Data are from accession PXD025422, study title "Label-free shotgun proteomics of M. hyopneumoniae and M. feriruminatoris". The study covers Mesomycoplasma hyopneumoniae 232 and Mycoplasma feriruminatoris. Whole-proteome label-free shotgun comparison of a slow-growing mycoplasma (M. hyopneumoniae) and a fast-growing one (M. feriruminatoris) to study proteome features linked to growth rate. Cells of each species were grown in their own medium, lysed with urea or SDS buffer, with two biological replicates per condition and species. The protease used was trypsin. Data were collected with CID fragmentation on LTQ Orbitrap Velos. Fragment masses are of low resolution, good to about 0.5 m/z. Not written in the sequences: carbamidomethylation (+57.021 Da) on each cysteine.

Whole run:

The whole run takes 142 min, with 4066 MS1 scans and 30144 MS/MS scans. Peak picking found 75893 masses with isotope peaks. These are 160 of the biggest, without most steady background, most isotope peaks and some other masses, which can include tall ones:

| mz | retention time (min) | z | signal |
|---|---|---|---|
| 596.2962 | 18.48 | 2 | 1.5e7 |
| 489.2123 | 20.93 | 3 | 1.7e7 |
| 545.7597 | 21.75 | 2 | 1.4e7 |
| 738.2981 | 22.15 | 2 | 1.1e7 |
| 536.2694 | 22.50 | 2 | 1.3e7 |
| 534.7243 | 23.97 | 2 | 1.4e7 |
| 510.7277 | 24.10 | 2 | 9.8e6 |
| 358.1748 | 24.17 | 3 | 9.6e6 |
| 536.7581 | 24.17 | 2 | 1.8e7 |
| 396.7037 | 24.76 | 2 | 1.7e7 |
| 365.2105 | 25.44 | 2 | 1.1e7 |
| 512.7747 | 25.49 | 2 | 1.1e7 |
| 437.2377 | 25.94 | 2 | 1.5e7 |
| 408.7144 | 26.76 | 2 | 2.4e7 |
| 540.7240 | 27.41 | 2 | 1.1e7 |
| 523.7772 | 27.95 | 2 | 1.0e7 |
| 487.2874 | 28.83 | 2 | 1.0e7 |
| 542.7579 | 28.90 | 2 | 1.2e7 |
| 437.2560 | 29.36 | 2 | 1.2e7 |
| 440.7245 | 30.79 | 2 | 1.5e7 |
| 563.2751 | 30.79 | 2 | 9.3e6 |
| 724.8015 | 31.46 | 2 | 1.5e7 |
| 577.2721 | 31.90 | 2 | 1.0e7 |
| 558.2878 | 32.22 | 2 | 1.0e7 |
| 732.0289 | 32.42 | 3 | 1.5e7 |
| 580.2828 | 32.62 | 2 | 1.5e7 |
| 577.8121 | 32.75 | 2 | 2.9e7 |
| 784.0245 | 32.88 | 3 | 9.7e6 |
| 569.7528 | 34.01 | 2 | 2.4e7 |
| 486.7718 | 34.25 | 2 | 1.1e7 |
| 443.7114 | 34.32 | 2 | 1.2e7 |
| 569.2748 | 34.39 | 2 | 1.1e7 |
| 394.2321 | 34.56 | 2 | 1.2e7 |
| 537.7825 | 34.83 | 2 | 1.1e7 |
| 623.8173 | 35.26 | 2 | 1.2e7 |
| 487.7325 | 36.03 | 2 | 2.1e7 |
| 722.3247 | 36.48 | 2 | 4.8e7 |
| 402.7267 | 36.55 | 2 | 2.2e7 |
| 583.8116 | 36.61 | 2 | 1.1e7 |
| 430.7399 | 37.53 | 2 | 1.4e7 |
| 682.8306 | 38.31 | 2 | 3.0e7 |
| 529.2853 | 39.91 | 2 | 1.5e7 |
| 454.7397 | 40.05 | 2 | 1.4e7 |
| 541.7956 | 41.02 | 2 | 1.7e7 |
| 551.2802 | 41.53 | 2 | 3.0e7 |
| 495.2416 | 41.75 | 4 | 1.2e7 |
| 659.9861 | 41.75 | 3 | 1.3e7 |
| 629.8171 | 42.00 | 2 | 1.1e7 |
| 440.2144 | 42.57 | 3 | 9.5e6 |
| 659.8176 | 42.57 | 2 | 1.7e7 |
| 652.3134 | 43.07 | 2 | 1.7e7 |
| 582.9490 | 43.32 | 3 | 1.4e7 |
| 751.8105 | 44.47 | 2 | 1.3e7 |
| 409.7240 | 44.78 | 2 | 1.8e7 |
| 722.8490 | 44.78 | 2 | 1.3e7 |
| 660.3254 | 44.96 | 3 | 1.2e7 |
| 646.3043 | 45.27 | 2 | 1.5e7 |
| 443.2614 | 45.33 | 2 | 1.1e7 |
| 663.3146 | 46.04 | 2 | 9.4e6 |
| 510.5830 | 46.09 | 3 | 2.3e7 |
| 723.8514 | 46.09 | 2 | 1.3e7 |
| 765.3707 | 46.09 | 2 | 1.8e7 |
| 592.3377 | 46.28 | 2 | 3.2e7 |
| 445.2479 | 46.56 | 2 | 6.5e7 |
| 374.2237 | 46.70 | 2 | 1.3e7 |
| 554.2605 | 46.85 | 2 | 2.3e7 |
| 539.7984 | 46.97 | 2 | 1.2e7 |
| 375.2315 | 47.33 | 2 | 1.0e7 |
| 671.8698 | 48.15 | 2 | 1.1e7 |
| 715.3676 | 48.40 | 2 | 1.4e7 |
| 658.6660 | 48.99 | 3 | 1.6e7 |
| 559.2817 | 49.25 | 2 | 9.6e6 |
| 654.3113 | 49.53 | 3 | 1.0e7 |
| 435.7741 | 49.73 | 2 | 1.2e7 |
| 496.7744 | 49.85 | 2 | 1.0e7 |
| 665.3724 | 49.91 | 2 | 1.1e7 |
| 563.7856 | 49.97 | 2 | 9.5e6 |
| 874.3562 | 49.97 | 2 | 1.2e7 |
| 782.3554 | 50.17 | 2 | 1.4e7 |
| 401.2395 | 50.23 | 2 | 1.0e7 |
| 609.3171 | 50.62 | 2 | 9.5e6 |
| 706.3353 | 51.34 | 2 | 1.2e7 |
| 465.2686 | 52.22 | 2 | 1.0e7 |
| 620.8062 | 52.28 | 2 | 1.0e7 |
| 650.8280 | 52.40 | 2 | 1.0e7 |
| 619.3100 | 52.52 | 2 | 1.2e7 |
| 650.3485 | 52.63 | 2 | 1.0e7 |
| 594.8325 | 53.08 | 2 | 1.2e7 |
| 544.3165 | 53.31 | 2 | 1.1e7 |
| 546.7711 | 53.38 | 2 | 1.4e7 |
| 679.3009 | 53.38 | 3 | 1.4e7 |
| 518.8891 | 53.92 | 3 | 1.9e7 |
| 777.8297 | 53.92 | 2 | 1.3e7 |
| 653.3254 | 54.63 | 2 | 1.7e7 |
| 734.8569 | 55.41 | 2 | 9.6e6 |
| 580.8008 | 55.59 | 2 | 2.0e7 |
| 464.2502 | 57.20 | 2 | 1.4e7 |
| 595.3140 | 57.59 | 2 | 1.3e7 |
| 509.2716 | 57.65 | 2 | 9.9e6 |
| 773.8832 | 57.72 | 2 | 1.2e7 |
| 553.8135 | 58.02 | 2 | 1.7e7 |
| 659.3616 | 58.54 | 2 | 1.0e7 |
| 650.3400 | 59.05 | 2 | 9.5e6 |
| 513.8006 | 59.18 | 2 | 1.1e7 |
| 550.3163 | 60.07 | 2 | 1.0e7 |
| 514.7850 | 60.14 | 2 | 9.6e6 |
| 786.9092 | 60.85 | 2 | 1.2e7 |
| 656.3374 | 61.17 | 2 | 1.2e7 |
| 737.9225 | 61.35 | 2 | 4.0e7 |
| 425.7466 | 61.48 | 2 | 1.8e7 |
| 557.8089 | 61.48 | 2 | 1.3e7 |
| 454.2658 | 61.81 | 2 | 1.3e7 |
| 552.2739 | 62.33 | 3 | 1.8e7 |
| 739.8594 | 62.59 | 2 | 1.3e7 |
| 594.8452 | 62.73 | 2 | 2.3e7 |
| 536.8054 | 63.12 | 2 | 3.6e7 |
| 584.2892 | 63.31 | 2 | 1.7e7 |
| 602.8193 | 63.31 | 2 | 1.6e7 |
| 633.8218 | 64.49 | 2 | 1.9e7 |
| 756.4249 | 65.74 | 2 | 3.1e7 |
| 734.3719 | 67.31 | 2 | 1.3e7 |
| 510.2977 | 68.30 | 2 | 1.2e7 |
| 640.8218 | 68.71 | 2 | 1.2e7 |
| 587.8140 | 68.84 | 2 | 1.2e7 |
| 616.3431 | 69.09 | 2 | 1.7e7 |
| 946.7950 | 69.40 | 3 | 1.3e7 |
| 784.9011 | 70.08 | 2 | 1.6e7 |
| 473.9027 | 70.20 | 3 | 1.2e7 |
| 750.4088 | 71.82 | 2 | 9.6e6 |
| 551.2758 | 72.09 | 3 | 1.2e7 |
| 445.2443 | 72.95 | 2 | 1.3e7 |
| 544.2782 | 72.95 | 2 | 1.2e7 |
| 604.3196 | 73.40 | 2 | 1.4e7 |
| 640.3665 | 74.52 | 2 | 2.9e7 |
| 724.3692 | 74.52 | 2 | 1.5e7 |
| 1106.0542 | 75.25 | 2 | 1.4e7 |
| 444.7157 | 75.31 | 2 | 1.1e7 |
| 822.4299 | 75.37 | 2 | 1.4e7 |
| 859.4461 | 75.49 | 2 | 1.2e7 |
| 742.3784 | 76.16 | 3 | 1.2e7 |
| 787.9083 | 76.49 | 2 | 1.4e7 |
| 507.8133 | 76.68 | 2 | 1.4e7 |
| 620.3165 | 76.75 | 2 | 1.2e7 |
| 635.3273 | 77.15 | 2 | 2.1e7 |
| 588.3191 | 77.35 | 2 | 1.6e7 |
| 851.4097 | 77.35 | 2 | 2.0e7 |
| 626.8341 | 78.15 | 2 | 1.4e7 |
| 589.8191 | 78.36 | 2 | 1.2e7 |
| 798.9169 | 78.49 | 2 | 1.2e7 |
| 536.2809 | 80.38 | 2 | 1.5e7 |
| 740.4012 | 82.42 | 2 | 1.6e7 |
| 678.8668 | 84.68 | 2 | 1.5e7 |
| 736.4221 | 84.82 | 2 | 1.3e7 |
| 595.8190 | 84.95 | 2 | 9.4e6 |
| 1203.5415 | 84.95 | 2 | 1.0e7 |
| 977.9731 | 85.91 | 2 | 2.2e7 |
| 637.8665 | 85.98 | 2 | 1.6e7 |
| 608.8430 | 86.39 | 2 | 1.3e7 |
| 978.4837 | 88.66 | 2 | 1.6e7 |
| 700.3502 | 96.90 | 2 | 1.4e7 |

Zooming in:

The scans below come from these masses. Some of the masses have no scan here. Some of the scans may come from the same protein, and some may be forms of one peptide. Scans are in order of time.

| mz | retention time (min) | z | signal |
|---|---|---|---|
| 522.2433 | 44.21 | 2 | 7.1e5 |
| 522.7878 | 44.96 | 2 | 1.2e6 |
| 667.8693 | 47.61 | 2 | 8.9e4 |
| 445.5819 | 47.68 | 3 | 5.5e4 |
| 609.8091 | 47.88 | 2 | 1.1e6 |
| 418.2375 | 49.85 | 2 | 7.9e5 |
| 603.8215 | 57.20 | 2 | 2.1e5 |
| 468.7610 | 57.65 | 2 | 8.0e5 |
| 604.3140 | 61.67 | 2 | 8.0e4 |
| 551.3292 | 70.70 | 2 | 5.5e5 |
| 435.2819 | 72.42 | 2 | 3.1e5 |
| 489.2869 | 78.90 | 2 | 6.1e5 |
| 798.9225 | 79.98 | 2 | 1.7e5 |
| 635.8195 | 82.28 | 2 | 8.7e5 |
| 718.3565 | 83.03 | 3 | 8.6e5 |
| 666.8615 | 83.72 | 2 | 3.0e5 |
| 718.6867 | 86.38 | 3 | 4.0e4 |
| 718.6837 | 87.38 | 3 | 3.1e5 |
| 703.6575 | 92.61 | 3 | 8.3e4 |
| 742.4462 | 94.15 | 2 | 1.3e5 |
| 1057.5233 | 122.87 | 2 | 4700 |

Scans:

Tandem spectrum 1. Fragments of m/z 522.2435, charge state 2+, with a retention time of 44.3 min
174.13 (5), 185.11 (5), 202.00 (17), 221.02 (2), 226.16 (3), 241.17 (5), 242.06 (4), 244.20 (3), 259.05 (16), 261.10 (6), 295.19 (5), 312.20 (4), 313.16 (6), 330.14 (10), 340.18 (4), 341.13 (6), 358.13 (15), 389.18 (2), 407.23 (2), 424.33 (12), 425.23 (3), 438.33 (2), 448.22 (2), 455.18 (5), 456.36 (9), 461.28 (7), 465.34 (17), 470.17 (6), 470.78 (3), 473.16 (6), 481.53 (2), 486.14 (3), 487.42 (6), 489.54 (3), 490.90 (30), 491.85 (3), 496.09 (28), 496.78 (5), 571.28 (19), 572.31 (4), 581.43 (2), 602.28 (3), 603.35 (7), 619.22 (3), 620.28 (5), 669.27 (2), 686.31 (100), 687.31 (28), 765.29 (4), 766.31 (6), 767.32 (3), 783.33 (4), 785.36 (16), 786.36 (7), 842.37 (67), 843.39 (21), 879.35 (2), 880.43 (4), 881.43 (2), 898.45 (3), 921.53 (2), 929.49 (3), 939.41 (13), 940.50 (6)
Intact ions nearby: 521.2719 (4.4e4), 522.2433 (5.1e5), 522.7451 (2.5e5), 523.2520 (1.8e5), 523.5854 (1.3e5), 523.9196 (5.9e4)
Explained peaks:
m/z 261.10: y_2 +NK
m/z 424.33: y_3 +Y
m/z 571.28: y_4 +F
m/z 686.31: y_5 +D
m/z 785.36: y_6 +V
m/z 842.37: y_7 +G
m/z 929.49: y_8 +S
m/z 465.34: y_8++
m/z 202.00: b_2 +NS
m/z 259.05: b_3 +G
m/z 358.13: b_4 +V
m/z 473.16: b_5 +D
m/z 620.28: b_6 +F
m/z 783.33: b_7 +Y
m/z 407.23: y_3-NH3
m/z 669.27: y_5-NH3
m/z 456.36: y_8-H2O++
m/z 185.11: b_2-NH3
m/z 340.18: b_4-H2O
m/z 341.13: b_4-NH3
m/z 455.18: b_5-H2O
m/z 602.28: b_6-H2O
m/z 765.29: b_7-H2O
m/z 766.31: b_7-NH3
m/z 879.35: b_8-H2O
m/z 174.13: a_2
m/z 330.14: a_4
m/z 425.23: y_3 M+1
m/z 572.31: y_4 M+1
m/z 687.31: y_5 M+1
m/z 786.36: y_6 M+1
m/z 843.39: y_7 M+1
Interpretation: NSGVDFYNK
Chance of being right: 0.99
Protein: Dihydrolipoamide dehydrogenase (pdhD, Q5ZZX0, Mesomycoplasma hyopneumoniae)

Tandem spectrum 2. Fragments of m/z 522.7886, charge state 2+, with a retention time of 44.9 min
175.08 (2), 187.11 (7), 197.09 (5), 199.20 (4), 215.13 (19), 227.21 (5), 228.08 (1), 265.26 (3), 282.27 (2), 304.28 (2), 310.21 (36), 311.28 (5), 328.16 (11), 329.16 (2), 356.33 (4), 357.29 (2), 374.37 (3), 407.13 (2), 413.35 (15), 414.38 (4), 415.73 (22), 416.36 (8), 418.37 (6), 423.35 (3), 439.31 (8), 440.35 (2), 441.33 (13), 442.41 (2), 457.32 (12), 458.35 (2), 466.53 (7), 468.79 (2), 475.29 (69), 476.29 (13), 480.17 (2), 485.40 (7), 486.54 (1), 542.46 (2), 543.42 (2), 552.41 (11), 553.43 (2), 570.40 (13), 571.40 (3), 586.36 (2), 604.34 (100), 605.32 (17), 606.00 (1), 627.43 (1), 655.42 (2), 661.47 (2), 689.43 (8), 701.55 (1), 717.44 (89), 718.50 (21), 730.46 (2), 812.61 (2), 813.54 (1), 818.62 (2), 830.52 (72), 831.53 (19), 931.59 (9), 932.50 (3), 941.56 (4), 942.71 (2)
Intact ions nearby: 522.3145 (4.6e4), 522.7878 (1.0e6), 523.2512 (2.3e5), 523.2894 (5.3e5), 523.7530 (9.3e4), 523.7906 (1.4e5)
Explained peaks:
m/z 418.37: y_3 +NER
m/z 475.29: y_4 +G
m/z 604.34: y_5 +E
m/z 717.44: y_6 +I
m/z 830.52: y_7 +I
m/z 415.73: y_7++
m/z 931.59: y_8 +T
m/z 215.13: b_2 +IT
m/z 328.16: b_3 +I
m/z 441.33: b_4 +I
m/z 570.40: b_5 +E
m/z 627.43: b_6 +G
m/z 197.09: b_2-H2O
m/z 310.21: b_3-H2O
m/z 423.35: b_4-H2O
m/z 552.41: b_5-H2O
m/z 187.11: a_2
m/z 413.35: a_4
m/z 542.46: a_5
m/z 457.32: y_4-H2O or y_8-H2O++
m/z 442.41: b_4 M+1
m/z 476.29: y_4 M+1
m/z 571.40: b_5 M+1
m/z 605.32: y_5 M+1
m/z 718.50: y_6 M+1
m/z 831.53: y_7 M+1
m/z 932.50: y_8 M+1
Interpretation: ITIIEGNER
Chance of being right: 0.99
Protein: Dihydrolipoamide dehydrogenase (pdhD, Q5ZZX0, Mesomycoplasma hyopneumoniae)

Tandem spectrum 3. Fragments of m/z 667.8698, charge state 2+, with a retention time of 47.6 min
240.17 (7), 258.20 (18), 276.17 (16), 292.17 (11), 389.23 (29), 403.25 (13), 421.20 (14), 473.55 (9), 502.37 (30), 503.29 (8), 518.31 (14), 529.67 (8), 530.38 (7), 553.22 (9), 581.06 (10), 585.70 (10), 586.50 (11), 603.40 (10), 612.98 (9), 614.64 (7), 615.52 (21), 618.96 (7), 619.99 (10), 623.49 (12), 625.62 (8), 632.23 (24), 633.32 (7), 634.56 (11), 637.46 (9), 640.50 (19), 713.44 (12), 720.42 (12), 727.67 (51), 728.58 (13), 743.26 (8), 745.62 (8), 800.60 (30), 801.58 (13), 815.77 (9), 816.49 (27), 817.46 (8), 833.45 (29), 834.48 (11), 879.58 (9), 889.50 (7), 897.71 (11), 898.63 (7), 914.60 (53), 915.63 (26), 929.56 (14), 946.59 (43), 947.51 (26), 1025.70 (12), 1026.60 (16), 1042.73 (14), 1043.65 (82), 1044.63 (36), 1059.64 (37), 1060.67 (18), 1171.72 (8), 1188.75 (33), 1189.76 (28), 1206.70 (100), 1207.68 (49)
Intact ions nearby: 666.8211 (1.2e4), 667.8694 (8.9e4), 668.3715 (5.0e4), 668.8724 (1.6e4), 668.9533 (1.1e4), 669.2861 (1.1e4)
Explained peaks:
m/z 276.17: y_2 +EK
m/z 389.23: y_3 +L
m/z 502.37: y_4 +L
m/z 615.52: y_5 +L
m/z 800.60: y_7 +GQ
m/z 914.60: y_8 +N
m/z 1043.65: y_9 +E
m/z 1206.70: y_10 +Y
m/z 292.17: b_2 +KY
m/z 421.20: b_3 +E
m/z 720.42: b_6 +NGQ
m/z 833.45: b_7 +L
m/z 946.59: b_8 +L
m/z 1059.64: b_9 +L
m/z 530.38: b_9++
m/z 1188.75: b_10 +E
m/z 258.20: y_2-H2O
m/z 1026.60: y_9-NH3
m/z 403.25: b_3-H2O
m/z 518.31: b_4-NH3
m/z 816.49: b_7-NH3
m/z 929.56: b_8-NH3
m/z 1171.72: b_10-NH3
m/z 503.29: y_4 M+1
m/z 801.58: y_7 M+1
m/z 817.46: b_7-NH3 M+1
m/z 834.48: b_7 M+1
m/z 915.63: y_8 M+1
m/z 947.51: b_8 M+1
m/z 1044.63: y_9 M+1
m/z 1060.67: b_9 M+1
m/z 1189.76: b_10 M+1
m/z 1207.68: y_10 M+1
Interpretation: KYENGQLLLEK
Chance of being right: 0.99
Protein: Dihydrolipoamide dehydrogenase (pdhD, Q5ZZX0, Mesomycoplasma hyopneumoniae)

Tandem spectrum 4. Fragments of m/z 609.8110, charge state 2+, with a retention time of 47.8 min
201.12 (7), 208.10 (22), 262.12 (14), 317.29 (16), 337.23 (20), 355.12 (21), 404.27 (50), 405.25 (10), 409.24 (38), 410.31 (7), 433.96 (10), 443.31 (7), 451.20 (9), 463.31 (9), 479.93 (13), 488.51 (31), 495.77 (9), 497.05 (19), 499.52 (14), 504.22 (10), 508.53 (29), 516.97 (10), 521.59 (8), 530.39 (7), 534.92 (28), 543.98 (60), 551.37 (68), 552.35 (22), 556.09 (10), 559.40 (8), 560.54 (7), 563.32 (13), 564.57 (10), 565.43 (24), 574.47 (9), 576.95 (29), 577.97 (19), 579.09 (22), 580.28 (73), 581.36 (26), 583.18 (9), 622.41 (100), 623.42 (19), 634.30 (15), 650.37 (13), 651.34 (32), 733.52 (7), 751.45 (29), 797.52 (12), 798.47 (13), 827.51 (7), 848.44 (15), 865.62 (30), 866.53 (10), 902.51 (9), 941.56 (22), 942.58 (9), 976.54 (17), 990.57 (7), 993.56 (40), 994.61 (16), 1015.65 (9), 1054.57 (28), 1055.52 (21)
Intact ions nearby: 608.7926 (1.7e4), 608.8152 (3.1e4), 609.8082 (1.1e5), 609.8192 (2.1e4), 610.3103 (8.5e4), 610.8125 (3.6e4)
Explained peaks:
m/z 317.29: y_3 +GLK
m/z 404.27: y_4 +S
m/z 551.37: y_5 +F
m/z 622.41: y_6 +A
m/z 751.45: y_7 +E
m/z 865.62: y_8 +N
m/z 993.56: y_9 +Q
m/z 902.51: b_8
m/z 733.52: y_7-H2O
m/z 848.44: y_8-NH3
m/z 976.54: y_9-NH3
m/z 208.10: b_2-H2O
m/z 337.23: b_3-NH3
m/z 451.20: b_4-NH3
m/z 580.28: b_5-NH3
m/z 650.37: b_6-H2O
m/z 651.34: b_6-NH3
m/z 798.47: b_7-NH3
m/z 1054.57: b_10-H2O
m/z 405.25: y_4 M+1
m/z 552.35: y_5 M+1
m/z 581.36: b_5-NH3 M+1
m/z 623.42: y_6 M+1
m/z 866.53: y_8 M+1
m/z 994.61: y_9 M+1
Interpretation: QPQNEAFSGLK
Chance of being right: 0.98
Protein: Dihydrolipoamide dehydrogenase (pdhD, Q5ZZX0, Mesomycoplasma hyopneumoniae)

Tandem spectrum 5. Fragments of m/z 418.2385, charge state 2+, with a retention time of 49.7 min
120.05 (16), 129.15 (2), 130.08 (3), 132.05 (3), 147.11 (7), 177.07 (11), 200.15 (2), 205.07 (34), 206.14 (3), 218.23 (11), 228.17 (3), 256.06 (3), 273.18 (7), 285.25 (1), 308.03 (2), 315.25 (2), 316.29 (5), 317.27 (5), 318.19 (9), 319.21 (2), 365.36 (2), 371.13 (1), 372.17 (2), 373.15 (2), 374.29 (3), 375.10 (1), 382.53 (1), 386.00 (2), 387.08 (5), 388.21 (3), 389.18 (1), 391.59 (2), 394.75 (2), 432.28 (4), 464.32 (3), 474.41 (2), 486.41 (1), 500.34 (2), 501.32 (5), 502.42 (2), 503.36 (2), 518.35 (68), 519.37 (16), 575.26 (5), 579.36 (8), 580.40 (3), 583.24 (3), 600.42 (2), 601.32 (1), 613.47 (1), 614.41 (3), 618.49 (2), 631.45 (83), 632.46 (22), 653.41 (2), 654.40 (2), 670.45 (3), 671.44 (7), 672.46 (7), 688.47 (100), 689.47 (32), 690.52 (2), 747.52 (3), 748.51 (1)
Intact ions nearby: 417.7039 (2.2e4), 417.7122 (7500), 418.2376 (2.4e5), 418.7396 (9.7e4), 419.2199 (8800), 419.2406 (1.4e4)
Explained peaks:
m/z 147.11: y_1 +K
m/z 218.23: y_2 +A
m/z 317.27: y_3 +V
m/z 518.35: y_5 +NS
m/z 631.45: y_6 +L
m/z 316.29: y_6++
m/z 688.47: y_7 +G
m/z 205.07: b_2 +FG
m/z 318.19: b_3 +L
m/z 432.28: b_4 +N
m/z 129.15: y_1-H2O
m/z 130.08: y_1-NH3
m/z 500.34: y_5-H2O
m/z 614.41: y_6-NH3
m/z 670.45: y_7-H2O
m/z 600.42: b_6-H2O
m/z 672.46: b_7-NH3
m/z 177.07: a_2
m/z 632.46: y_6 M+1
Interpretation: FGLNSVAK
Chance of being right: 0.99
Protein: Dihydrolipoamide dehydrogenase (pdhD, Q5ZZX0, Mesomycoplasma hyopneumoniae)

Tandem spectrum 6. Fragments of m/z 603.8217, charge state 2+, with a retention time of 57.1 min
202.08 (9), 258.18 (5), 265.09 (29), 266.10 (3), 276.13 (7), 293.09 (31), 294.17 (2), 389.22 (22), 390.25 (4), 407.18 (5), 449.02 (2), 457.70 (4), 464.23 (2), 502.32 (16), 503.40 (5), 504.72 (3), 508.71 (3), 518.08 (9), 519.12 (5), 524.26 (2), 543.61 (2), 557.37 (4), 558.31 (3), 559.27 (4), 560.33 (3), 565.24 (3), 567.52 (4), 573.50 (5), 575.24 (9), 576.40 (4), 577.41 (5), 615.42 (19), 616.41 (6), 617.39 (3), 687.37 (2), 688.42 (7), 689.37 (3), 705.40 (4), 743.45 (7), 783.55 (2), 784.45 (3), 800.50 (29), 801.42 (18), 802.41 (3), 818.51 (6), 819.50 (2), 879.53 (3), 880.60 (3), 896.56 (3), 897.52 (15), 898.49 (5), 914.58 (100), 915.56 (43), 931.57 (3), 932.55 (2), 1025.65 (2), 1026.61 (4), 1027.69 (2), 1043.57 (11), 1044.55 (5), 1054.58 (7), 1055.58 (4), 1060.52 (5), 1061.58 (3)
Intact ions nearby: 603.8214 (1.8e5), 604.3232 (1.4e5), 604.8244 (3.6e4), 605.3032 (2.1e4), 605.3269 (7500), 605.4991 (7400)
Compared with scan 3, the neutral mass is about 128.10 Da lighter. Recurring here: that scan's y_2, y_3, y_4, y_5, y_7, y_8 and y_9. Moved by the same mass: that scan's b_3 to 293.09 (b_2 here), b_7 to 705.40 (b_6 here), b_8 to 818.51 (b_7 here), b_9 to 931.57 (b_8 here), b_10 to 1060.52 (b_9 here).
Explained peaks:
m/z 276.13: y_2 +EK
m/z 389.22: y_3 +L
m/z 502.32: y_4 +L
m/z 615.42: y_5 +L
m/z 743.45: y_6 +Q
m/z 800.50: y_7 +G
m/z 914.58: y_8 +N
m/z 1043.57: y_9 +E
m/z 293.09: b_2 +YE
m/z 407.18: b_3 +N
m/z 464.23: b_4 +G
m/z 705.40: b_6 +QL
m/z 818.51: b_7 +L
m/z 931.57: b_8 +L
m/z 1060.52: b_9 +E
m/z 258.18: y_2-H2O
m/z 783.55: y_7-NH3
m/z 896.56: y_8-H2O
m/z 897.52: y_8-NH3
m/z 1025.65: y_9-H2O
m/z 1026.61: y_9-NH3
m/z 575.24: b_5-NH3
m/z 687.37: b_6-H2O
m/z 265.09: a_2
m/z 503.40: y_4 M+1
m/z 576.40: b_5-NH3 M+1
m/z 616.41: y_5 M+1
m/z 819.50: b_7 M+1
m/z 898.49: y_8-NH3 M+1
m/z 915.56: y_8 M+1
m/z 1027.69: y_9-NH3 M+1
m/z 1044.55: y_9 M+1
m/z 1061.58: b_9 M+1
Interpretation: YENGQLLLEK
Chance of being right: 0.99
Protein: Dihydrolipoamide dehydrogenase (pdhD, Q5ZZX0, Mesomycoplasma hyopneumoniae)

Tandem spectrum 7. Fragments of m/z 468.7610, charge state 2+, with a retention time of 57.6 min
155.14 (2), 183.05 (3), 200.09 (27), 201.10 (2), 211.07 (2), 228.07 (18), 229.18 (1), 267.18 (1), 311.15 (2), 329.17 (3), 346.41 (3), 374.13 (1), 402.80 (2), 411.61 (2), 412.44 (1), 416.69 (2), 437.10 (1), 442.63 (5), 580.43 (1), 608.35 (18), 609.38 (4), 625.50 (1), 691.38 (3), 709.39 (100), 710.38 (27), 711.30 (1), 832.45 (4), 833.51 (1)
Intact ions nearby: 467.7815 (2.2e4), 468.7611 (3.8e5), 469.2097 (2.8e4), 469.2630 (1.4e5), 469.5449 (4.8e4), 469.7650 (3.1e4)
Explained peaks:
m/z 608.35: y_5
m/z 709.39: y_6 +T
m/z 411.61: y_7++ +I
m/z 228.07: b_2 +NI
m/z 329.17: b_3 +T
m/z 691.38: y_6-H2O
m/z 346.41: y_6-H2O++
m/z 200.09: a_2
m/z 609.38: y_5 M+1
m/z 710.38: y_6 M+1
Interpretation: NITFSNLK
Chance of being right: 0.99
Protein: Dihydrolipoamide dehydrogenase (pdhD, Q5ZZX0, Mesomycoplasma hyopneumoniae)

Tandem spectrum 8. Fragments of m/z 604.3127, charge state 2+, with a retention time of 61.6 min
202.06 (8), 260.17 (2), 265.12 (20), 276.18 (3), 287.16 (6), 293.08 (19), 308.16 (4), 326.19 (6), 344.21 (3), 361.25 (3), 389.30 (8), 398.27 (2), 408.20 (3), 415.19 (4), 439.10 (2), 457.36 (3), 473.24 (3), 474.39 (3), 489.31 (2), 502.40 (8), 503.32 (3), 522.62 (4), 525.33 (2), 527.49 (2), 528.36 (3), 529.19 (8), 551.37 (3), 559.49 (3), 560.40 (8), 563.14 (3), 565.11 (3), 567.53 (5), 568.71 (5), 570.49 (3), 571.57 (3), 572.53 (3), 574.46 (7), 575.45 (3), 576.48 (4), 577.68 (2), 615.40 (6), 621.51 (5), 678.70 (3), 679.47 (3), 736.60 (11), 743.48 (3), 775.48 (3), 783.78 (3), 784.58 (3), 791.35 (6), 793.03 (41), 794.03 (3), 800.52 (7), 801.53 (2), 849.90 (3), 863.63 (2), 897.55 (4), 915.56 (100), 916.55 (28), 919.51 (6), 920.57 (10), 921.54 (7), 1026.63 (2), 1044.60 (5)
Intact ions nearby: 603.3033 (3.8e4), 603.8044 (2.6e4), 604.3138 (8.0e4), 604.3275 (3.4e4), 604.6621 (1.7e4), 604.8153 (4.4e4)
Compared with scan 6, this peptide measures about 0.98 Da heavier. Shared peaks include scan 6's b_2, y_2, y_3, y_4, y_5, y_6 and y_7.
Explained peaks:
m/z 276.18: y_2 +EK
m/z 389.30: y_3 +L
m/z 502.40: y_4 +L
m/z 615.40: y_5 +L
m/z 743.48: y_6 +Q
m/z 800.52: y_7 +G
m/z 915.56: y_8 +N(deam)
m/z 293.08: b_2 +YE
m/z 408.20: b_3 +N(deam)
m/z 897.55: y_8-H2O
m/z 1026.63: y_9-H2O
m/z 265.12: a_2
m/z 503.32: y_4 M+1
m/z 916.55: y_8 M+1
Interpretation: YEN(deam)GQLLLEK
Chance of being right: 0.99
Protein: Dihydrolipoamide dehydrogenase (pdhD, Q5ZZX0, Mesomycoplasma hyopneumoniae)

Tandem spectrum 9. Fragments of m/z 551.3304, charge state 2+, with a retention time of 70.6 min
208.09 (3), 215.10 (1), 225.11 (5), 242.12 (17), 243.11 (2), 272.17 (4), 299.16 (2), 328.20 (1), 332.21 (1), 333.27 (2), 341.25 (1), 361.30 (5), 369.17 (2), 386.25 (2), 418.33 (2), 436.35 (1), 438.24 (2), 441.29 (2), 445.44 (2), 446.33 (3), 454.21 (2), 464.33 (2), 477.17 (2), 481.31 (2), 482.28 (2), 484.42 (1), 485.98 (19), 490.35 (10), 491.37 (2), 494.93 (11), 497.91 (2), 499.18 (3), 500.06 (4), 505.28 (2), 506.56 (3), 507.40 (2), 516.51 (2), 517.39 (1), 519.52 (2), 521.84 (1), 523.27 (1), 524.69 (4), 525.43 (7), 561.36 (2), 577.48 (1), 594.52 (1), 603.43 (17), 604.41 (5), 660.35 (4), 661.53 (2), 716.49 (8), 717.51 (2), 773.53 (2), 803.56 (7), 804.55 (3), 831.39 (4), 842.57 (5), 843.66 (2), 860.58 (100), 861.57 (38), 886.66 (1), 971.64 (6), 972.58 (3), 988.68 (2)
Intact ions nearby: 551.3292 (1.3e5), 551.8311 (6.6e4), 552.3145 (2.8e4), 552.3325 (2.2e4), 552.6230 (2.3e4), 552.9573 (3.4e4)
Explained peaks:
m/z 361.30: y_3 +TLK
m/z 490.35: y_4 +E
m/z 603.43: y_5 +L
m/z 716.49: y_6 +I
m/z 803.56: y_7 +S
m/z 860.58: y_8 +G
m/z 494.93: y_9++ +Q
m/z 242.12: b_2 +LQ
m/z 299.16: b_3 +G
m/z 971.64: y_9-NH3
m/z 485.98: y_9-H2O++
m/z 225.11: b_2-NH3
m/z 491.37: y_4 M+1
m/z 604.41: y_5 M+1
m/z 717.51: y_6 M+1
m/z 804.55: y_7 M+1
m/z 861.57: y_8 M+1
m/z 972.58: y_9-NH3 M+1
Interpretation: LQGSILETLK
Chance of being right: 0.99
Protein: Dihydrolipoamide dehydrogenase (pdhD, Q5ZZX0, Mesomycoplasma hyopneumoniae)

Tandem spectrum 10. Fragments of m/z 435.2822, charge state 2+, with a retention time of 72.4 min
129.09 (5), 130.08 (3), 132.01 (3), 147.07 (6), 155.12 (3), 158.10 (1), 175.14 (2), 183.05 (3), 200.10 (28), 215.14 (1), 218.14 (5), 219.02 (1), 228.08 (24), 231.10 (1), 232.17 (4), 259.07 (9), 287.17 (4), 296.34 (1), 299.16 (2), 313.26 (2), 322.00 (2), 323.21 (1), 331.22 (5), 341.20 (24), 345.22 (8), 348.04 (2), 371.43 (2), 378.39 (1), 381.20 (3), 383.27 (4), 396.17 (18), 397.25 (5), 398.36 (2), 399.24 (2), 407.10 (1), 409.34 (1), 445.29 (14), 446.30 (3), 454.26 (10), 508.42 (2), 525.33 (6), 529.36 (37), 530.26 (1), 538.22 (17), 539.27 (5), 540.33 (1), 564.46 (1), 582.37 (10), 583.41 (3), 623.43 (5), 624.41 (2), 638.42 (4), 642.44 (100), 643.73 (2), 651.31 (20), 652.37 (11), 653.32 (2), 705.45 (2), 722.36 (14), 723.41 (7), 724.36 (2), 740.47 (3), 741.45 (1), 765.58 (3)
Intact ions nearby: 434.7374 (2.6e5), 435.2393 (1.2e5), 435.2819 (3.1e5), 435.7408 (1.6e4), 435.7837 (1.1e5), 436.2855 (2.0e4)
Explained peaks:
m/z 175.14: y_1 +R
m/z 232.17: y_2 +G
m/z 345.22: y_3 +I
m/z 529.36: y_5 +LA
m/z 642.44: y_6 +L
m/z 228.08: b_2 +NI
m/z 341.20: b_3 +L
m/z 454.26: b_4 +L
m/z 525.33: b_5 +A
m/z 638.42: b_6 +I
m/z 200.10: a_2
m/z 313.26: a_3
m/z 530.26: y_5 M+1
Interpretation: NILLAIGR
Chance of being right: 0.99
Protein: Dihydrolipoamide dehydrogenase (pdhD, Q5ZZX0, Mesomycoplasma hyopneumoniae)

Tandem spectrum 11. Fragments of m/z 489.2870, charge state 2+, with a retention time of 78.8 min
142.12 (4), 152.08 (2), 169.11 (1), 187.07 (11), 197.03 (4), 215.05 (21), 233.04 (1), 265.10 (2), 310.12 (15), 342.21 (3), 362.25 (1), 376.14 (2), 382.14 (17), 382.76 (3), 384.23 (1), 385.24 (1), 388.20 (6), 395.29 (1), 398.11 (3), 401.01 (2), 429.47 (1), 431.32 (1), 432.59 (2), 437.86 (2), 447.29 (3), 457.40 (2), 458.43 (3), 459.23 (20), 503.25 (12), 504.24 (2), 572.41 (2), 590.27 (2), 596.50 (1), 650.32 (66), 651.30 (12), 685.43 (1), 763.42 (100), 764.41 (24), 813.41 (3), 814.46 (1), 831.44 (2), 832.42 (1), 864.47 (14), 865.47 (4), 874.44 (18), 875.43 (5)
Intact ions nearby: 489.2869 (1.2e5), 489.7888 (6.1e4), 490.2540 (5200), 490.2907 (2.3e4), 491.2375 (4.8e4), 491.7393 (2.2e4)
Explained peaks:
m/z 388.20: y_3 +LQK
m/z 503.25: y_4 +D
m/z 650.32: y_5 +F
m/z 763.42: y_6 +I
m/z 382.14: y_6++
m/z 864.47: y_7 +T
m/z 215.05: b_2 +LT
m/z 590.27: b_5 +IFD
m/z 831.44: b_7 +LQ
m/z 197.03: b_2-H2O
m/z 310.12: b_3-H2O
m/z 813.41: b_7-H2O
m/z 187.07: a_2
m/z 447.29: a_4
m/z 504.24: y_4 M+1
m/z 651.30: y_5 M+1
m/z 764.41: y_6 M+1
m/z 832.42: b_7 M+1
m/z 865.47: y_7 M+1
Interpretation: LTIFDLQK
Chance of being right: 0.99
Protein: Dihydrolipoamide dehydrogenase (pdhD, Q5ZZX0, Mesomycoplasma hyopneumoniae)

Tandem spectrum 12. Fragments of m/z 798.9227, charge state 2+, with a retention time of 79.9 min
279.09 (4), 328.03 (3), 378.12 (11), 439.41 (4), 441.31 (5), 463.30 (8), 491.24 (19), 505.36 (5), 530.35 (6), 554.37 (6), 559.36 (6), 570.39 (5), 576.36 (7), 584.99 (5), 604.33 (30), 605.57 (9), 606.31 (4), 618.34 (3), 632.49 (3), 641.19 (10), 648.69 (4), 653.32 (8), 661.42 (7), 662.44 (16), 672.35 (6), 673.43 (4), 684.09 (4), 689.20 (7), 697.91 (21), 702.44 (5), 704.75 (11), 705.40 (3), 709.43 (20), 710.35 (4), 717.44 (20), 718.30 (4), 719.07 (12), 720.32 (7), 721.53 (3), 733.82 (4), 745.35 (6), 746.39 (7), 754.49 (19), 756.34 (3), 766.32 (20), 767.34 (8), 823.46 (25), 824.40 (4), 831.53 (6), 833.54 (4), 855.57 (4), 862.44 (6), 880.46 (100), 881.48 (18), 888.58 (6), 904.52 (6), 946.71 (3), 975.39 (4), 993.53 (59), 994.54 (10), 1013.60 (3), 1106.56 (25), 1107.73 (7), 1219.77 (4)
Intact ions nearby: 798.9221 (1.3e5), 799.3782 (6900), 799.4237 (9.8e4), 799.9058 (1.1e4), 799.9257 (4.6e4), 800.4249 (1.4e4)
Explained peaks:
m/z 709.43: y_8
m/z 766.32: y_9 +G
m/z 823.46: y_10 +G
m/z 880.46: y_11 +G
m/z 993.53: y_12 +I
m/z 1106.56: y_13 +I
m/z 1219.77: y_14 +I
m/z 279.09: b_2 +YD
m/z 378.12: b_3 +V
m/z 491.24: b_4 +I
m/z 604.33: b_5 +I
m/z 717.44: b_6 +I
m/z 831.53: b_8 +GG
m/z 888.58: b_9 +G
m/z 662.44: b_14++
m/z 719.07: b_15++ +L
m/z 754.49: b_16++ +A
m/z 862.44: y_11-H2O
m/z 756.34: b_7-H2O
m/z 463.30: a_4
m/z 576.36: a_5
m/z 746.39: a_7
m/z 710.35: y_8 M+1
m/z 718.30: b_6 M+1
m/z 767.34: y_9 M+1
m/z 824.40: y_10 M+1
m/z 881.48: y_11 M+1
m/z 994.54: y_12 M+1
m/z 1107.73: y_13 M+1
Interpretation: YDVIIIGGGPGGHSLAA
Chance of being right: 0.99
Protein: Dihydrolipoamide dehydrogenase (pdhD, Q5ZZX0, Mesomycoplasma hyopneumoniae)

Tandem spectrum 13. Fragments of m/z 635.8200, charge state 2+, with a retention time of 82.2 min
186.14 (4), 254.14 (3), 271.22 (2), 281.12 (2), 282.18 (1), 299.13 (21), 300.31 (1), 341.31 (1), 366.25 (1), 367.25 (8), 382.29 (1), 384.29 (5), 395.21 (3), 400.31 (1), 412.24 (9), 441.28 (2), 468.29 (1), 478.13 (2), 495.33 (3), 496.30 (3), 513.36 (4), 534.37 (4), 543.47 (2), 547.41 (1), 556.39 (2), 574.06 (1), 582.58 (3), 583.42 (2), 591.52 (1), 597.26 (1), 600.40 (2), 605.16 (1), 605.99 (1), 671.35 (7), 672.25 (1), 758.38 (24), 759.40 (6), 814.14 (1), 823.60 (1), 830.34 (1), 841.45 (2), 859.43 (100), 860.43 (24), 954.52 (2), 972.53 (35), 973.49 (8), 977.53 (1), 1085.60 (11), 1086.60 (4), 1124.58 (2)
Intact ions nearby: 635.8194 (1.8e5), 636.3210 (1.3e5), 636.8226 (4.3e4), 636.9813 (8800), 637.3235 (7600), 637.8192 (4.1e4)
Explained peaks:
m/z 441.28: y_3 +FFK
m/z 556.39: y_4 +D
m/z 671.35: y_5 +D
m/z 758.38: y_6 +S
m/z 859.43: y_7 +T
m/z 972.53: y_8 +I
m/z 1085.60: y_9 +L
m/z 186.14: b_2 +AN
m/z 299.13: b_3 +L
m/z 412.24: b_4 +I
m/z 513.36: b_5 +T
m/z 600.40: b_6 +S
m/z 977.53: b_9 +DDF
m/z 1124.58: b_10 +F
m/z 534.37: y_9-H2O++
m/z 395.21: b_4-NH3
m/z 495.33: b_5-H2O
m/z 496.30: b_5-NH3
m/z 384.29: a_4
m/z 672.25: y_5 M+1
m/z 759.40: y_6 M+1
m/z 860.43: y_7 M+1
m/z 973.49: y_8 M+1
m/z 1086.60: y_9 M+1
Interpretation: ANLITSDDFFK
Chance of being right: 0.99
Protein: Dihydrolipoamide dehydrogenase (pdhD, Q5ZZX0, Mesomycoplasma hyopneumoniae)

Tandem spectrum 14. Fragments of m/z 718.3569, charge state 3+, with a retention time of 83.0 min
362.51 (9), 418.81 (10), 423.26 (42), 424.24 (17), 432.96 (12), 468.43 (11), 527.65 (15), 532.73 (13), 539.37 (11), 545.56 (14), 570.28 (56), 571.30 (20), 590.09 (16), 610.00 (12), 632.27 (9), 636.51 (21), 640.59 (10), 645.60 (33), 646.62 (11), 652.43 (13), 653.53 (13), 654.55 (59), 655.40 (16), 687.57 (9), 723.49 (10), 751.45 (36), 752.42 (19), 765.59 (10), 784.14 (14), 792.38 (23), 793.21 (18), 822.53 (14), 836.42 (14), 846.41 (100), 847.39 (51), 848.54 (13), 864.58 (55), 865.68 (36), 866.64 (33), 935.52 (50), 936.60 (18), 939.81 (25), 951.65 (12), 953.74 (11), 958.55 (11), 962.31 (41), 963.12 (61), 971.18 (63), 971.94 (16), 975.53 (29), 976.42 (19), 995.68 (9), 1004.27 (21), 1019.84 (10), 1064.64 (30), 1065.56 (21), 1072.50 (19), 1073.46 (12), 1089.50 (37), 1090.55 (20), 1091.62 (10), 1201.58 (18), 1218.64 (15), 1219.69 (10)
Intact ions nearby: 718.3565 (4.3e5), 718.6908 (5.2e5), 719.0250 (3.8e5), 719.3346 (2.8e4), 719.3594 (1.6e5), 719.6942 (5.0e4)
Explained peaks:
m/z 423.26: y_3 +FEK
m/z 570.28: y_4 +F
m/z 846.41: y_6 +EF
m/z 975.53: y_7 +E
m/z 1089.50: y_8 +N
m/z 1218.64: y_9 +E
m/z 610.00: y_9++
m/z 645.60: y_10++ +A
m/z 971.18: y_16++
m/z 652.43: b_6
m/z 864.58: b_8 +VL
m/z 432.96: b_8++
m/z 935.52: b_9 +A
m/z 468.43: b_9++
m/z 1064.64: b_10 +E
m/z 532.73: b_10++
m/z 590.09: b_11++ +N
m/z 654.55: b_12++ +E
m/z 792.38: b_14++ +EF
m/z 939.81: b_16++ +FF
m/z 1004.27: b_17++ +E
m/z 1072.50: y_8-NH3
m/z 1201.58: y_9-NH3
m/z 723.49: a_7
m/z 751.45: b_7 or y_12++
m/z 424.24: y_3 M+1
m/z 571.30: y_4 M+1
m/z 847.39: y_6 M+1
m/z 865.68: b_8 M+1
m/z 936.60: b_9 M+1
m/z 976.42: y_7 M+1
m/z 1065.56: b_10 M+1
m/z 1073.46: y_8-NH3 M+1
m/z 1090.55: y_8 M+1
m/z 1219.69: y_9 M+1
Interpretation: VISNHTVLAENEEFFFEK
Chance of being right: 0.99
Protein: Dihydrolipoamide dehydrogenase (pdhD, Q5ZZX0, Mesomycoplasma hyopneumoniae)

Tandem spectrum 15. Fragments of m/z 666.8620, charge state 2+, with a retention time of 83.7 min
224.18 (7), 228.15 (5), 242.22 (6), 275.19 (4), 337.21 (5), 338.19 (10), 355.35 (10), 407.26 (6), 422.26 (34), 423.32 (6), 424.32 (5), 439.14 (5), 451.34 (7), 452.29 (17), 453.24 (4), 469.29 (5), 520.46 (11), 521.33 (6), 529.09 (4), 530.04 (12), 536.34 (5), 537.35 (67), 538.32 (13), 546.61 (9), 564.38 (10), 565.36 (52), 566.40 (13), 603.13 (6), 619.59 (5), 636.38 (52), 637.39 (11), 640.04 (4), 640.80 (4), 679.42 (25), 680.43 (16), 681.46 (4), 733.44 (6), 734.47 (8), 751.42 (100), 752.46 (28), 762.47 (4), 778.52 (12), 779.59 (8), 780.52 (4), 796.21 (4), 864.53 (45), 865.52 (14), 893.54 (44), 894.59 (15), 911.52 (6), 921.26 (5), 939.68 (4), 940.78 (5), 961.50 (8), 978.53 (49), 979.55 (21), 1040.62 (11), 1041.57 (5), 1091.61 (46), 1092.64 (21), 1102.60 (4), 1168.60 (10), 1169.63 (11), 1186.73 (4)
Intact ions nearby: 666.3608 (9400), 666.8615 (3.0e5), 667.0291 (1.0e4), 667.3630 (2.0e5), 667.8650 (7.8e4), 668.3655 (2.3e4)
Explained peaks:
m/z 275.19: y_2 +QK
m/z 422.26: y_3 +F
m/z 537.35: y_4 +D
m/z 636.38: y_5 +V
m/z 751.42: y_6 +D
m/z 864.53: y_7 +L
m/z 978.53: y_8 +N
m/z 1091.61: y_9 +L
m/z 546.61: y_9++
m/z 242.22: b_2 +QL
m/z 355.35: b_3 +L
m/z 469.29: b_4 +N
m/z 911.52: b_8
m/z 733.44: y_6-H2O
m/z 734.47: y_6-NH3
m/z 961.50: y_8-NH3
m/z 224.18: b_2-H2O
m/z 337.21: b_3-H2O
m/z 338.19: b_3-NH3
m/z 451.34: b_4-H2O
m/z 452.29: b_4-NH3
m/z 564.38: b_5-H2O
m/z 565.36: b_5-NH3
m/z 679.42: b_6-H2O
m/z 778.52: b_7-H2O
m/z 893.54: b_8-H2O
m/z 1040.62: b_9-H2O
m/z 1168.60: b_10-H2O
m/z 1169.63: b_10-NH3
m/z 423.32: y_3 M+1
m/z 453.24: b_4-NH3 M+1
m/z 538.32: y_4 M+1
m/z 566.40: b_5-NH3 M+1
m/z 637.39: y_5 M+1
m/z 752.46: y_6 M+1
m/z 865.52: y_7 M+1
m/z 894.59: b_8-H2O M+1
m/z 979.55: y_8 M+1
m/z 1092.64: y_9 M+1
Interpretation: QLLNLDVDFQK
Chance of being right: 0.99
Protein: Dihydrolipoamide dehydrogenase (pdhD, Q5ZZX0, Mesomycoplasma hyopneumoniae)

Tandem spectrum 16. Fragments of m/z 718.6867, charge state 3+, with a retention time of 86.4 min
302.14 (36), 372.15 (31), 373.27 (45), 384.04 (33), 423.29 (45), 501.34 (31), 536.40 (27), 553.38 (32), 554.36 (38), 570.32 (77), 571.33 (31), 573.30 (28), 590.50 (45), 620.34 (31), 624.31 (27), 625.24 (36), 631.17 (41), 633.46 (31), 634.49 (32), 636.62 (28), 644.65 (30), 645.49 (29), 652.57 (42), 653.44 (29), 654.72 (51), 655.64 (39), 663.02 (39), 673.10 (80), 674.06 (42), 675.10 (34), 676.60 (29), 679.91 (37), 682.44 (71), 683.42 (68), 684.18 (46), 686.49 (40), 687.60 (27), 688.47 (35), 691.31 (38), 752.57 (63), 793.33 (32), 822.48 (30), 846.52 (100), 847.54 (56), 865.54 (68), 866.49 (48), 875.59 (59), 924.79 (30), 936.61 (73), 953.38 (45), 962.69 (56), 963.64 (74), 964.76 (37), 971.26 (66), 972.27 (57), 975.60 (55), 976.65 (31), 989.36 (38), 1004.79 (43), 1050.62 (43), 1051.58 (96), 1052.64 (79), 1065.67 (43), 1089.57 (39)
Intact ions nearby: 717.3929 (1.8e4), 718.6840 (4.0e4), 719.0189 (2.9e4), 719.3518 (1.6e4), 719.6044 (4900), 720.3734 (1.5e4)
Against scan 14, this peptide measures about 0.99 Da heavier. Shared peaks include scan 14's b_11++, y_3, y_4, y_6, y_7 and y_8.
Explained peaks:
m/z 423.29: y_3 +FEK
m/z 570.32: y_4 +F
m/z 846.52: y_6 +EF
m/z 975.60: y_7 +E
m/z 1089.57: y_8 +N
m/z 752.57: b_7
m/z 865.54: b_8 +L
m/z 936.61: b_9 +A
m/z 1065.67: b_10 +E
m/z 590.50: b_11++ +N
m/z 1004.79: b_17++
m/z 636.62: y_10-H2O++
m/z 571.33: y_4 M+1
m/z 847.54: y_6 M+1
m/z 976.65: y_7 M+1
Interpretation: VISN(deam)HTVLAENEEFFFEK
Chance of being right: 0.90
Protein: Dihydrolipoamide dehydrogenase (pdhD, Q5ZZX0, Mesomycoplasma hyopneumoniae)

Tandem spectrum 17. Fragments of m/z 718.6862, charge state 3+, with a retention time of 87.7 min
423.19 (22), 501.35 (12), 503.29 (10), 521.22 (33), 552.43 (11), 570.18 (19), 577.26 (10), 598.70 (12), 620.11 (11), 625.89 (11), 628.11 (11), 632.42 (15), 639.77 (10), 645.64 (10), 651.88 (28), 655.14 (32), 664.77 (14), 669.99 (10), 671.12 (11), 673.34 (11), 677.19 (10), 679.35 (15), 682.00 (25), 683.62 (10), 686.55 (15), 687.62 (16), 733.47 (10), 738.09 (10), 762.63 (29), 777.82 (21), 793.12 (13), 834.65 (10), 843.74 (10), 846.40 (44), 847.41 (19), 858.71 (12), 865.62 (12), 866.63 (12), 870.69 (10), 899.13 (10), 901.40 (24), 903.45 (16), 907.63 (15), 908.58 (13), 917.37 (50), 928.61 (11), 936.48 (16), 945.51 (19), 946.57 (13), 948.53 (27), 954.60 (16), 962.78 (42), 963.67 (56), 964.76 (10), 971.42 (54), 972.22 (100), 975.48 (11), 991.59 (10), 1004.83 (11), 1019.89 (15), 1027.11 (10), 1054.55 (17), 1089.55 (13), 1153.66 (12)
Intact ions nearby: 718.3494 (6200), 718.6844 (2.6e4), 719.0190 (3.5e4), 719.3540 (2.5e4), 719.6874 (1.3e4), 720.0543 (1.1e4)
Same precursor as scan 16. Shared peaks include that scan's b_9, y_3, y_4, y_6, y_7 and y_8.
Explained peaks:
m/z 423.19: y_3 +FEK
m/z 570.18: y_4 +F
m/z 846.40: y_6 +EF
m/z 975.48: y_7 +E
m/z 1089.55: y_8 +N
m/z 870.69: y_14++
m/z 971.42: y_16++ +SN(deam)
m/z 936.48: b_9
m/z 655.14: b_12++ +ENE
m/z 866.63: b_15++ +EFF
m/z 793.12: b_14++ or y_13-H2O++
Interpretation: VISN(deam)HTVLAENEEFFFEK
Chance of being right: 0.80
Protein: Dihydrolipoamide dehydrogenase (pdhD, Q5ZZX0, Mesomycoplasma hyopneumoniae), if the peptide is right

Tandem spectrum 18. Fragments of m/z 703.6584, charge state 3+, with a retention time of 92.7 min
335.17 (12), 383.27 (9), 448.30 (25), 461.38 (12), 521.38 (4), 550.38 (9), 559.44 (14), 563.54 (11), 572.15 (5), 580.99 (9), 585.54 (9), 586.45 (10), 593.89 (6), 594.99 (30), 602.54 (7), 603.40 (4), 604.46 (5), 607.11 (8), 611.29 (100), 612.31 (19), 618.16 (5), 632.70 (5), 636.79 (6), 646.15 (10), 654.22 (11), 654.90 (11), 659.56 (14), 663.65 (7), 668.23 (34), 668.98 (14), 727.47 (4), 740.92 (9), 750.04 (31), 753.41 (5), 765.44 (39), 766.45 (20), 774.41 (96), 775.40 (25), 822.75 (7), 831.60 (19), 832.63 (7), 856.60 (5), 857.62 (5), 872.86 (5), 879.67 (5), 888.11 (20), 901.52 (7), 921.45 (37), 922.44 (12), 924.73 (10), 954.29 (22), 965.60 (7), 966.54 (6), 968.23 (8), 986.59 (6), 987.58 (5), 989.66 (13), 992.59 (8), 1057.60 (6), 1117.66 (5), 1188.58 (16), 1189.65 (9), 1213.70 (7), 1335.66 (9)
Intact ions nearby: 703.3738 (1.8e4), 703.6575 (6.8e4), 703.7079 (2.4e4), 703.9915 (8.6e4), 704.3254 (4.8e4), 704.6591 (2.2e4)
Explained peaks:
m/z 335.17: y_2 +CR
m/z 448.30: y_3 +L
m/z 611.29: y_4 +Y
m/z 774.41: y_5 +Y
m/z 921.45: y_6 +F
m/z 461.38: y_6++
m/z 992.59: y_7 +A
m/z 753.41: y_12++
m/z 954.29: y_15++ +YTH
m/z 989.66: y_16++ +A
m/z 901.52: b_8
m/z 1117.66: b_10 +SE
m/z 559.44: b_10++
m/z 1188.58: b_11 +A
m/z 594.99: b_11++
m/z 1335.66: b_12 +F
m/z 668.23: b_12++
m/z 750.04: b_13++ +Y
m/z 831.60: b_14++ +Y
m/z 888.11: b_15++ +L
m/z 968.23: b_16++ +C
m/z 550.38: b_10-H2O++
m/z 659.56: b_12-H2O++
m/z 740.92: b_13-H2O++
m/z 612.31: y_4 M+1
m/z 775.40: y_5 M+1
m/z 922.44: y_6 M+1
m/z 1189.65: b_11 M+1
Interpretation: MAYTHPSLSEAFYYLCR
Chance of being right: 0.99
Protein: Dihydrolipoamide dehydrogenase (pdhD, Q5ZZX0, Mesomycoplasma hyopneumoniae)

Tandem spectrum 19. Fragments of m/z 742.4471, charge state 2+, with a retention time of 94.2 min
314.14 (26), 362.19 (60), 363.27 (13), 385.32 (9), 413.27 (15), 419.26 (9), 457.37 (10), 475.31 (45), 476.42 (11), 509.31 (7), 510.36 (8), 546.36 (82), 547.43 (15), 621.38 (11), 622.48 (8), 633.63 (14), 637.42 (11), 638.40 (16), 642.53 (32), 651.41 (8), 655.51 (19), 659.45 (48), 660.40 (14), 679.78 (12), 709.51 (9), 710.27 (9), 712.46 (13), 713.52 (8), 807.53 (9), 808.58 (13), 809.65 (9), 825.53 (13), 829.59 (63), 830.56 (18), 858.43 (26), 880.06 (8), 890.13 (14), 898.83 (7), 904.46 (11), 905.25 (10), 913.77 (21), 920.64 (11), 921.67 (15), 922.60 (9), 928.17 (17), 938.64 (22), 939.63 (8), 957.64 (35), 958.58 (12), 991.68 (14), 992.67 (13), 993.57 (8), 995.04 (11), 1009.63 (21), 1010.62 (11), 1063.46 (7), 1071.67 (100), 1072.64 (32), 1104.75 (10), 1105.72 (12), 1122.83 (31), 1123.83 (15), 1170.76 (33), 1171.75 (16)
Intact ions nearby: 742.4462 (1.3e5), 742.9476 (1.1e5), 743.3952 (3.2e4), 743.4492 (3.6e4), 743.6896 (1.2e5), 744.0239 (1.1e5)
Explained peaks:
m/z 362.19: y_3 +SQK
m/z 475.31: y_4 +L
m/z 546.36: y_5 +A
m/z 659.45: y_6 +L
m/z 829.59: y_8 +VA
m/z 957.64: y_9 +Q
m/z 1071.67: y_10 +N
m/z 1170.76: y_11 +V
m/z 642.53: y_12++ +L
m/z 314.14: b_3 +SLL
m/z 413.27: b_4 +V
m/z 655.51: b_6 +NQ
m/z 825.53: b_8 +VA
m/z 938.64: b_9 +L
m/z 1009.63: b_10 +A
m/z 1122.83: b_11 +L
m/z 457.37: y_4-H2O
m/z 712.46: y_7-H2O
m/z 509.31: b_5-H2O
m/z 510.36: b_5-NH3
m/z 637.42: b_6-H2O
m/z 638.40: b_6-NH3
m/z 807.53: b_8-H2O
m/z 808.58: b_8-NH3
m/z 920.64: b_9-H2O
m/z 921.67: b_9-NH3
m/z 991.68: b_10-H2O
m/z 1104.75: b_11-H2O
m/z 1105.72: b_11-NH3
m/z 385.32: a_4
m/z 363.27: y_3 M+1
m/z 476.42: y_4 M+1
m/z 547.43: y_5 M+1
m/z 660.40: y_6 M+1
m/z 830.56: y_8 M+1
m/z 922.60: b_9-NH3 M+1
m/z 958.58: y_9 M+1
m/z 1010.62: b_10 M+1
m/z 1072.64: y_10 M+1
m/z 1123.83: b_11 M+1
m/z 1171.75: y_11 M+1
Interpretation: SLLVNQVALALSQK
Chance of being right: 0.99
Protein: Dihydrolipoamide dehydrogenase (pdhD, Q5ZZX0, Mesomycoplasma hyopneumoniae)

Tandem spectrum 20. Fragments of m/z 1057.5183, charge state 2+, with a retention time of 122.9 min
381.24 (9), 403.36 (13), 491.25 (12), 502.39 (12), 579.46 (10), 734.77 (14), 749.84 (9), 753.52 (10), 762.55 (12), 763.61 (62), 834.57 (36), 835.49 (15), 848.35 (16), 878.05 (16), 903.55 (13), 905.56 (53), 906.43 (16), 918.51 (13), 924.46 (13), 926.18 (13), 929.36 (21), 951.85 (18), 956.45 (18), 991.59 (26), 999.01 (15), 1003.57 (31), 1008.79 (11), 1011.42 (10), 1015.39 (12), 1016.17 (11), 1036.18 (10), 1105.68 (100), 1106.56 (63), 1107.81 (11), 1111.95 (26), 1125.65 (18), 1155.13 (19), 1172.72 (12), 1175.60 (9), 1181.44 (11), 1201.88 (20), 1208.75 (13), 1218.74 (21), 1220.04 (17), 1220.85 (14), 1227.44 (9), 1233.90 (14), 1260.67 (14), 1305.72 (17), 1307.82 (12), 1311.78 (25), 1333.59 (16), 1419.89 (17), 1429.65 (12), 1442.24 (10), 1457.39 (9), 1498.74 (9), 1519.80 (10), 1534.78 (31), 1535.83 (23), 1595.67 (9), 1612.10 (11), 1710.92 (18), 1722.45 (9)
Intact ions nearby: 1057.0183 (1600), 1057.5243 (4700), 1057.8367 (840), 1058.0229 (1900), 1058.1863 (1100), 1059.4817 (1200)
Explained peaks:
m/z 403.36: y_3 +LDR
m/z 502.39: y_4 +V
m/z 763.61: y_6 +NF
m/z 834.57: y_7 +A
m/z 905.56: y_8 +A
m/z 1105.68: y_10 +AE
m/z 1218.74: y_11 +I
m/z 1305.72: y_12 +S
m/z 1419.89: y_13 +N
m/z 1534.78: y_14 +D
m/z 579.46: b_5
m/z 1208.75: b_11
m/z 1710.92: b_16
m/z 991.59: b_9-NH3
m/z 835.49: y_7 M+1
m/z 906.43: y_8 M+1
m/z 1106.56: y_10 M+1
m/z 1535.83: y_14 M+1
Interpretation: VFANFDNSIAEAANFVLDR with an M+1 precursor
Chance of being right: 0.98
Protein: Dihydrolipoamide dehydrogenase (pdhD, Q5ZZX0, Mesomycoplasma hyopneumoniae)

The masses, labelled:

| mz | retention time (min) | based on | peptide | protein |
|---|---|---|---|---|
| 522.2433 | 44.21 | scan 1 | NSGVDFYNK | pdhD |
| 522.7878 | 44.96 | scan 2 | ITIIEGNER | pdhD |
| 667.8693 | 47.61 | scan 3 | KYENGQLLLEK | pdhD |
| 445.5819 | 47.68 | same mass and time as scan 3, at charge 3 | KYENGQLLLEK | pdhD |
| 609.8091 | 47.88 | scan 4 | QPQNEAFSGLK | pdhD |
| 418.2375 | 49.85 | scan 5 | FGLNSVAK | pdhD |
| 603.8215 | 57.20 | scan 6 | YENGQLLLEK | pdhD |
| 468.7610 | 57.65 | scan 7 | NITFSNLK | pdhD |
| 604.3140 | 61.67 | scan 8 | YEN(deam)GQLLLEK | pdhD |
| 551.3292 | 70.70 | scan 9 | LQGSILETLK | pdhD |
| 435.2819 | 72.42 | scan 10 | NILLAIGR | pdhD |
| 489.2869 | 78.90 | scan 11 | LTIFDLQK | pdhD |
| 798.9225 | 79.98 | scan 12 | YDVIIIGGGPGGHSLAA | pdhD |
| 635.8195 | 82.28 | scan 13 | ANLITSDDFFK | pdhD |
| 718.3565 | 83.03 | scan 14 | VISNHTVLAENEEFFFEK | pdhD |
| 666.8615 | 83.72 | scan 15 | QLLNLDVDFQK | pdhD |
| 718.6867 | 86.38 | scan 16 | VISN(deam)HTVLAENEEFFFEK | pdhD |
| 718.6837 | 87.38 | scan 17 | VISN(deam)HTVLAENEEFFFEK (uncertain) | pdhD, if the peptide is right |
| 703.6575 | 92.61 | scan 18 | MAYTHPSLSEAFYYLCR | pdhD |
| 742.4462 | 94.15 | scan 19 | SLLVNQVALALSQK | pdhD |
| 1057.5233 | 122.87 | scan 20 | VFANFDNSIAEAANFVLDR with an M+1 precursor | pdhD |

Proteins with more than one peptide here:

- Scans 1, 2, 3, 4, 5, 6, 7, 8, 9, 10, 11, 12, 13, 14, 15, 16, 18, 19 and 20: 17 peptides of Dihydrolipoamide dehydrogenase (pdhD, Q5ZZX0, Mesomycoplasma hyopneumoniae). These scans cover residues 4-20, 68-75, 92-110, 114-131, 151-161, 192-219, 232-242, 253-271, 353-363 and 407-453 of its 454 residues. Scan 17 may belong here too.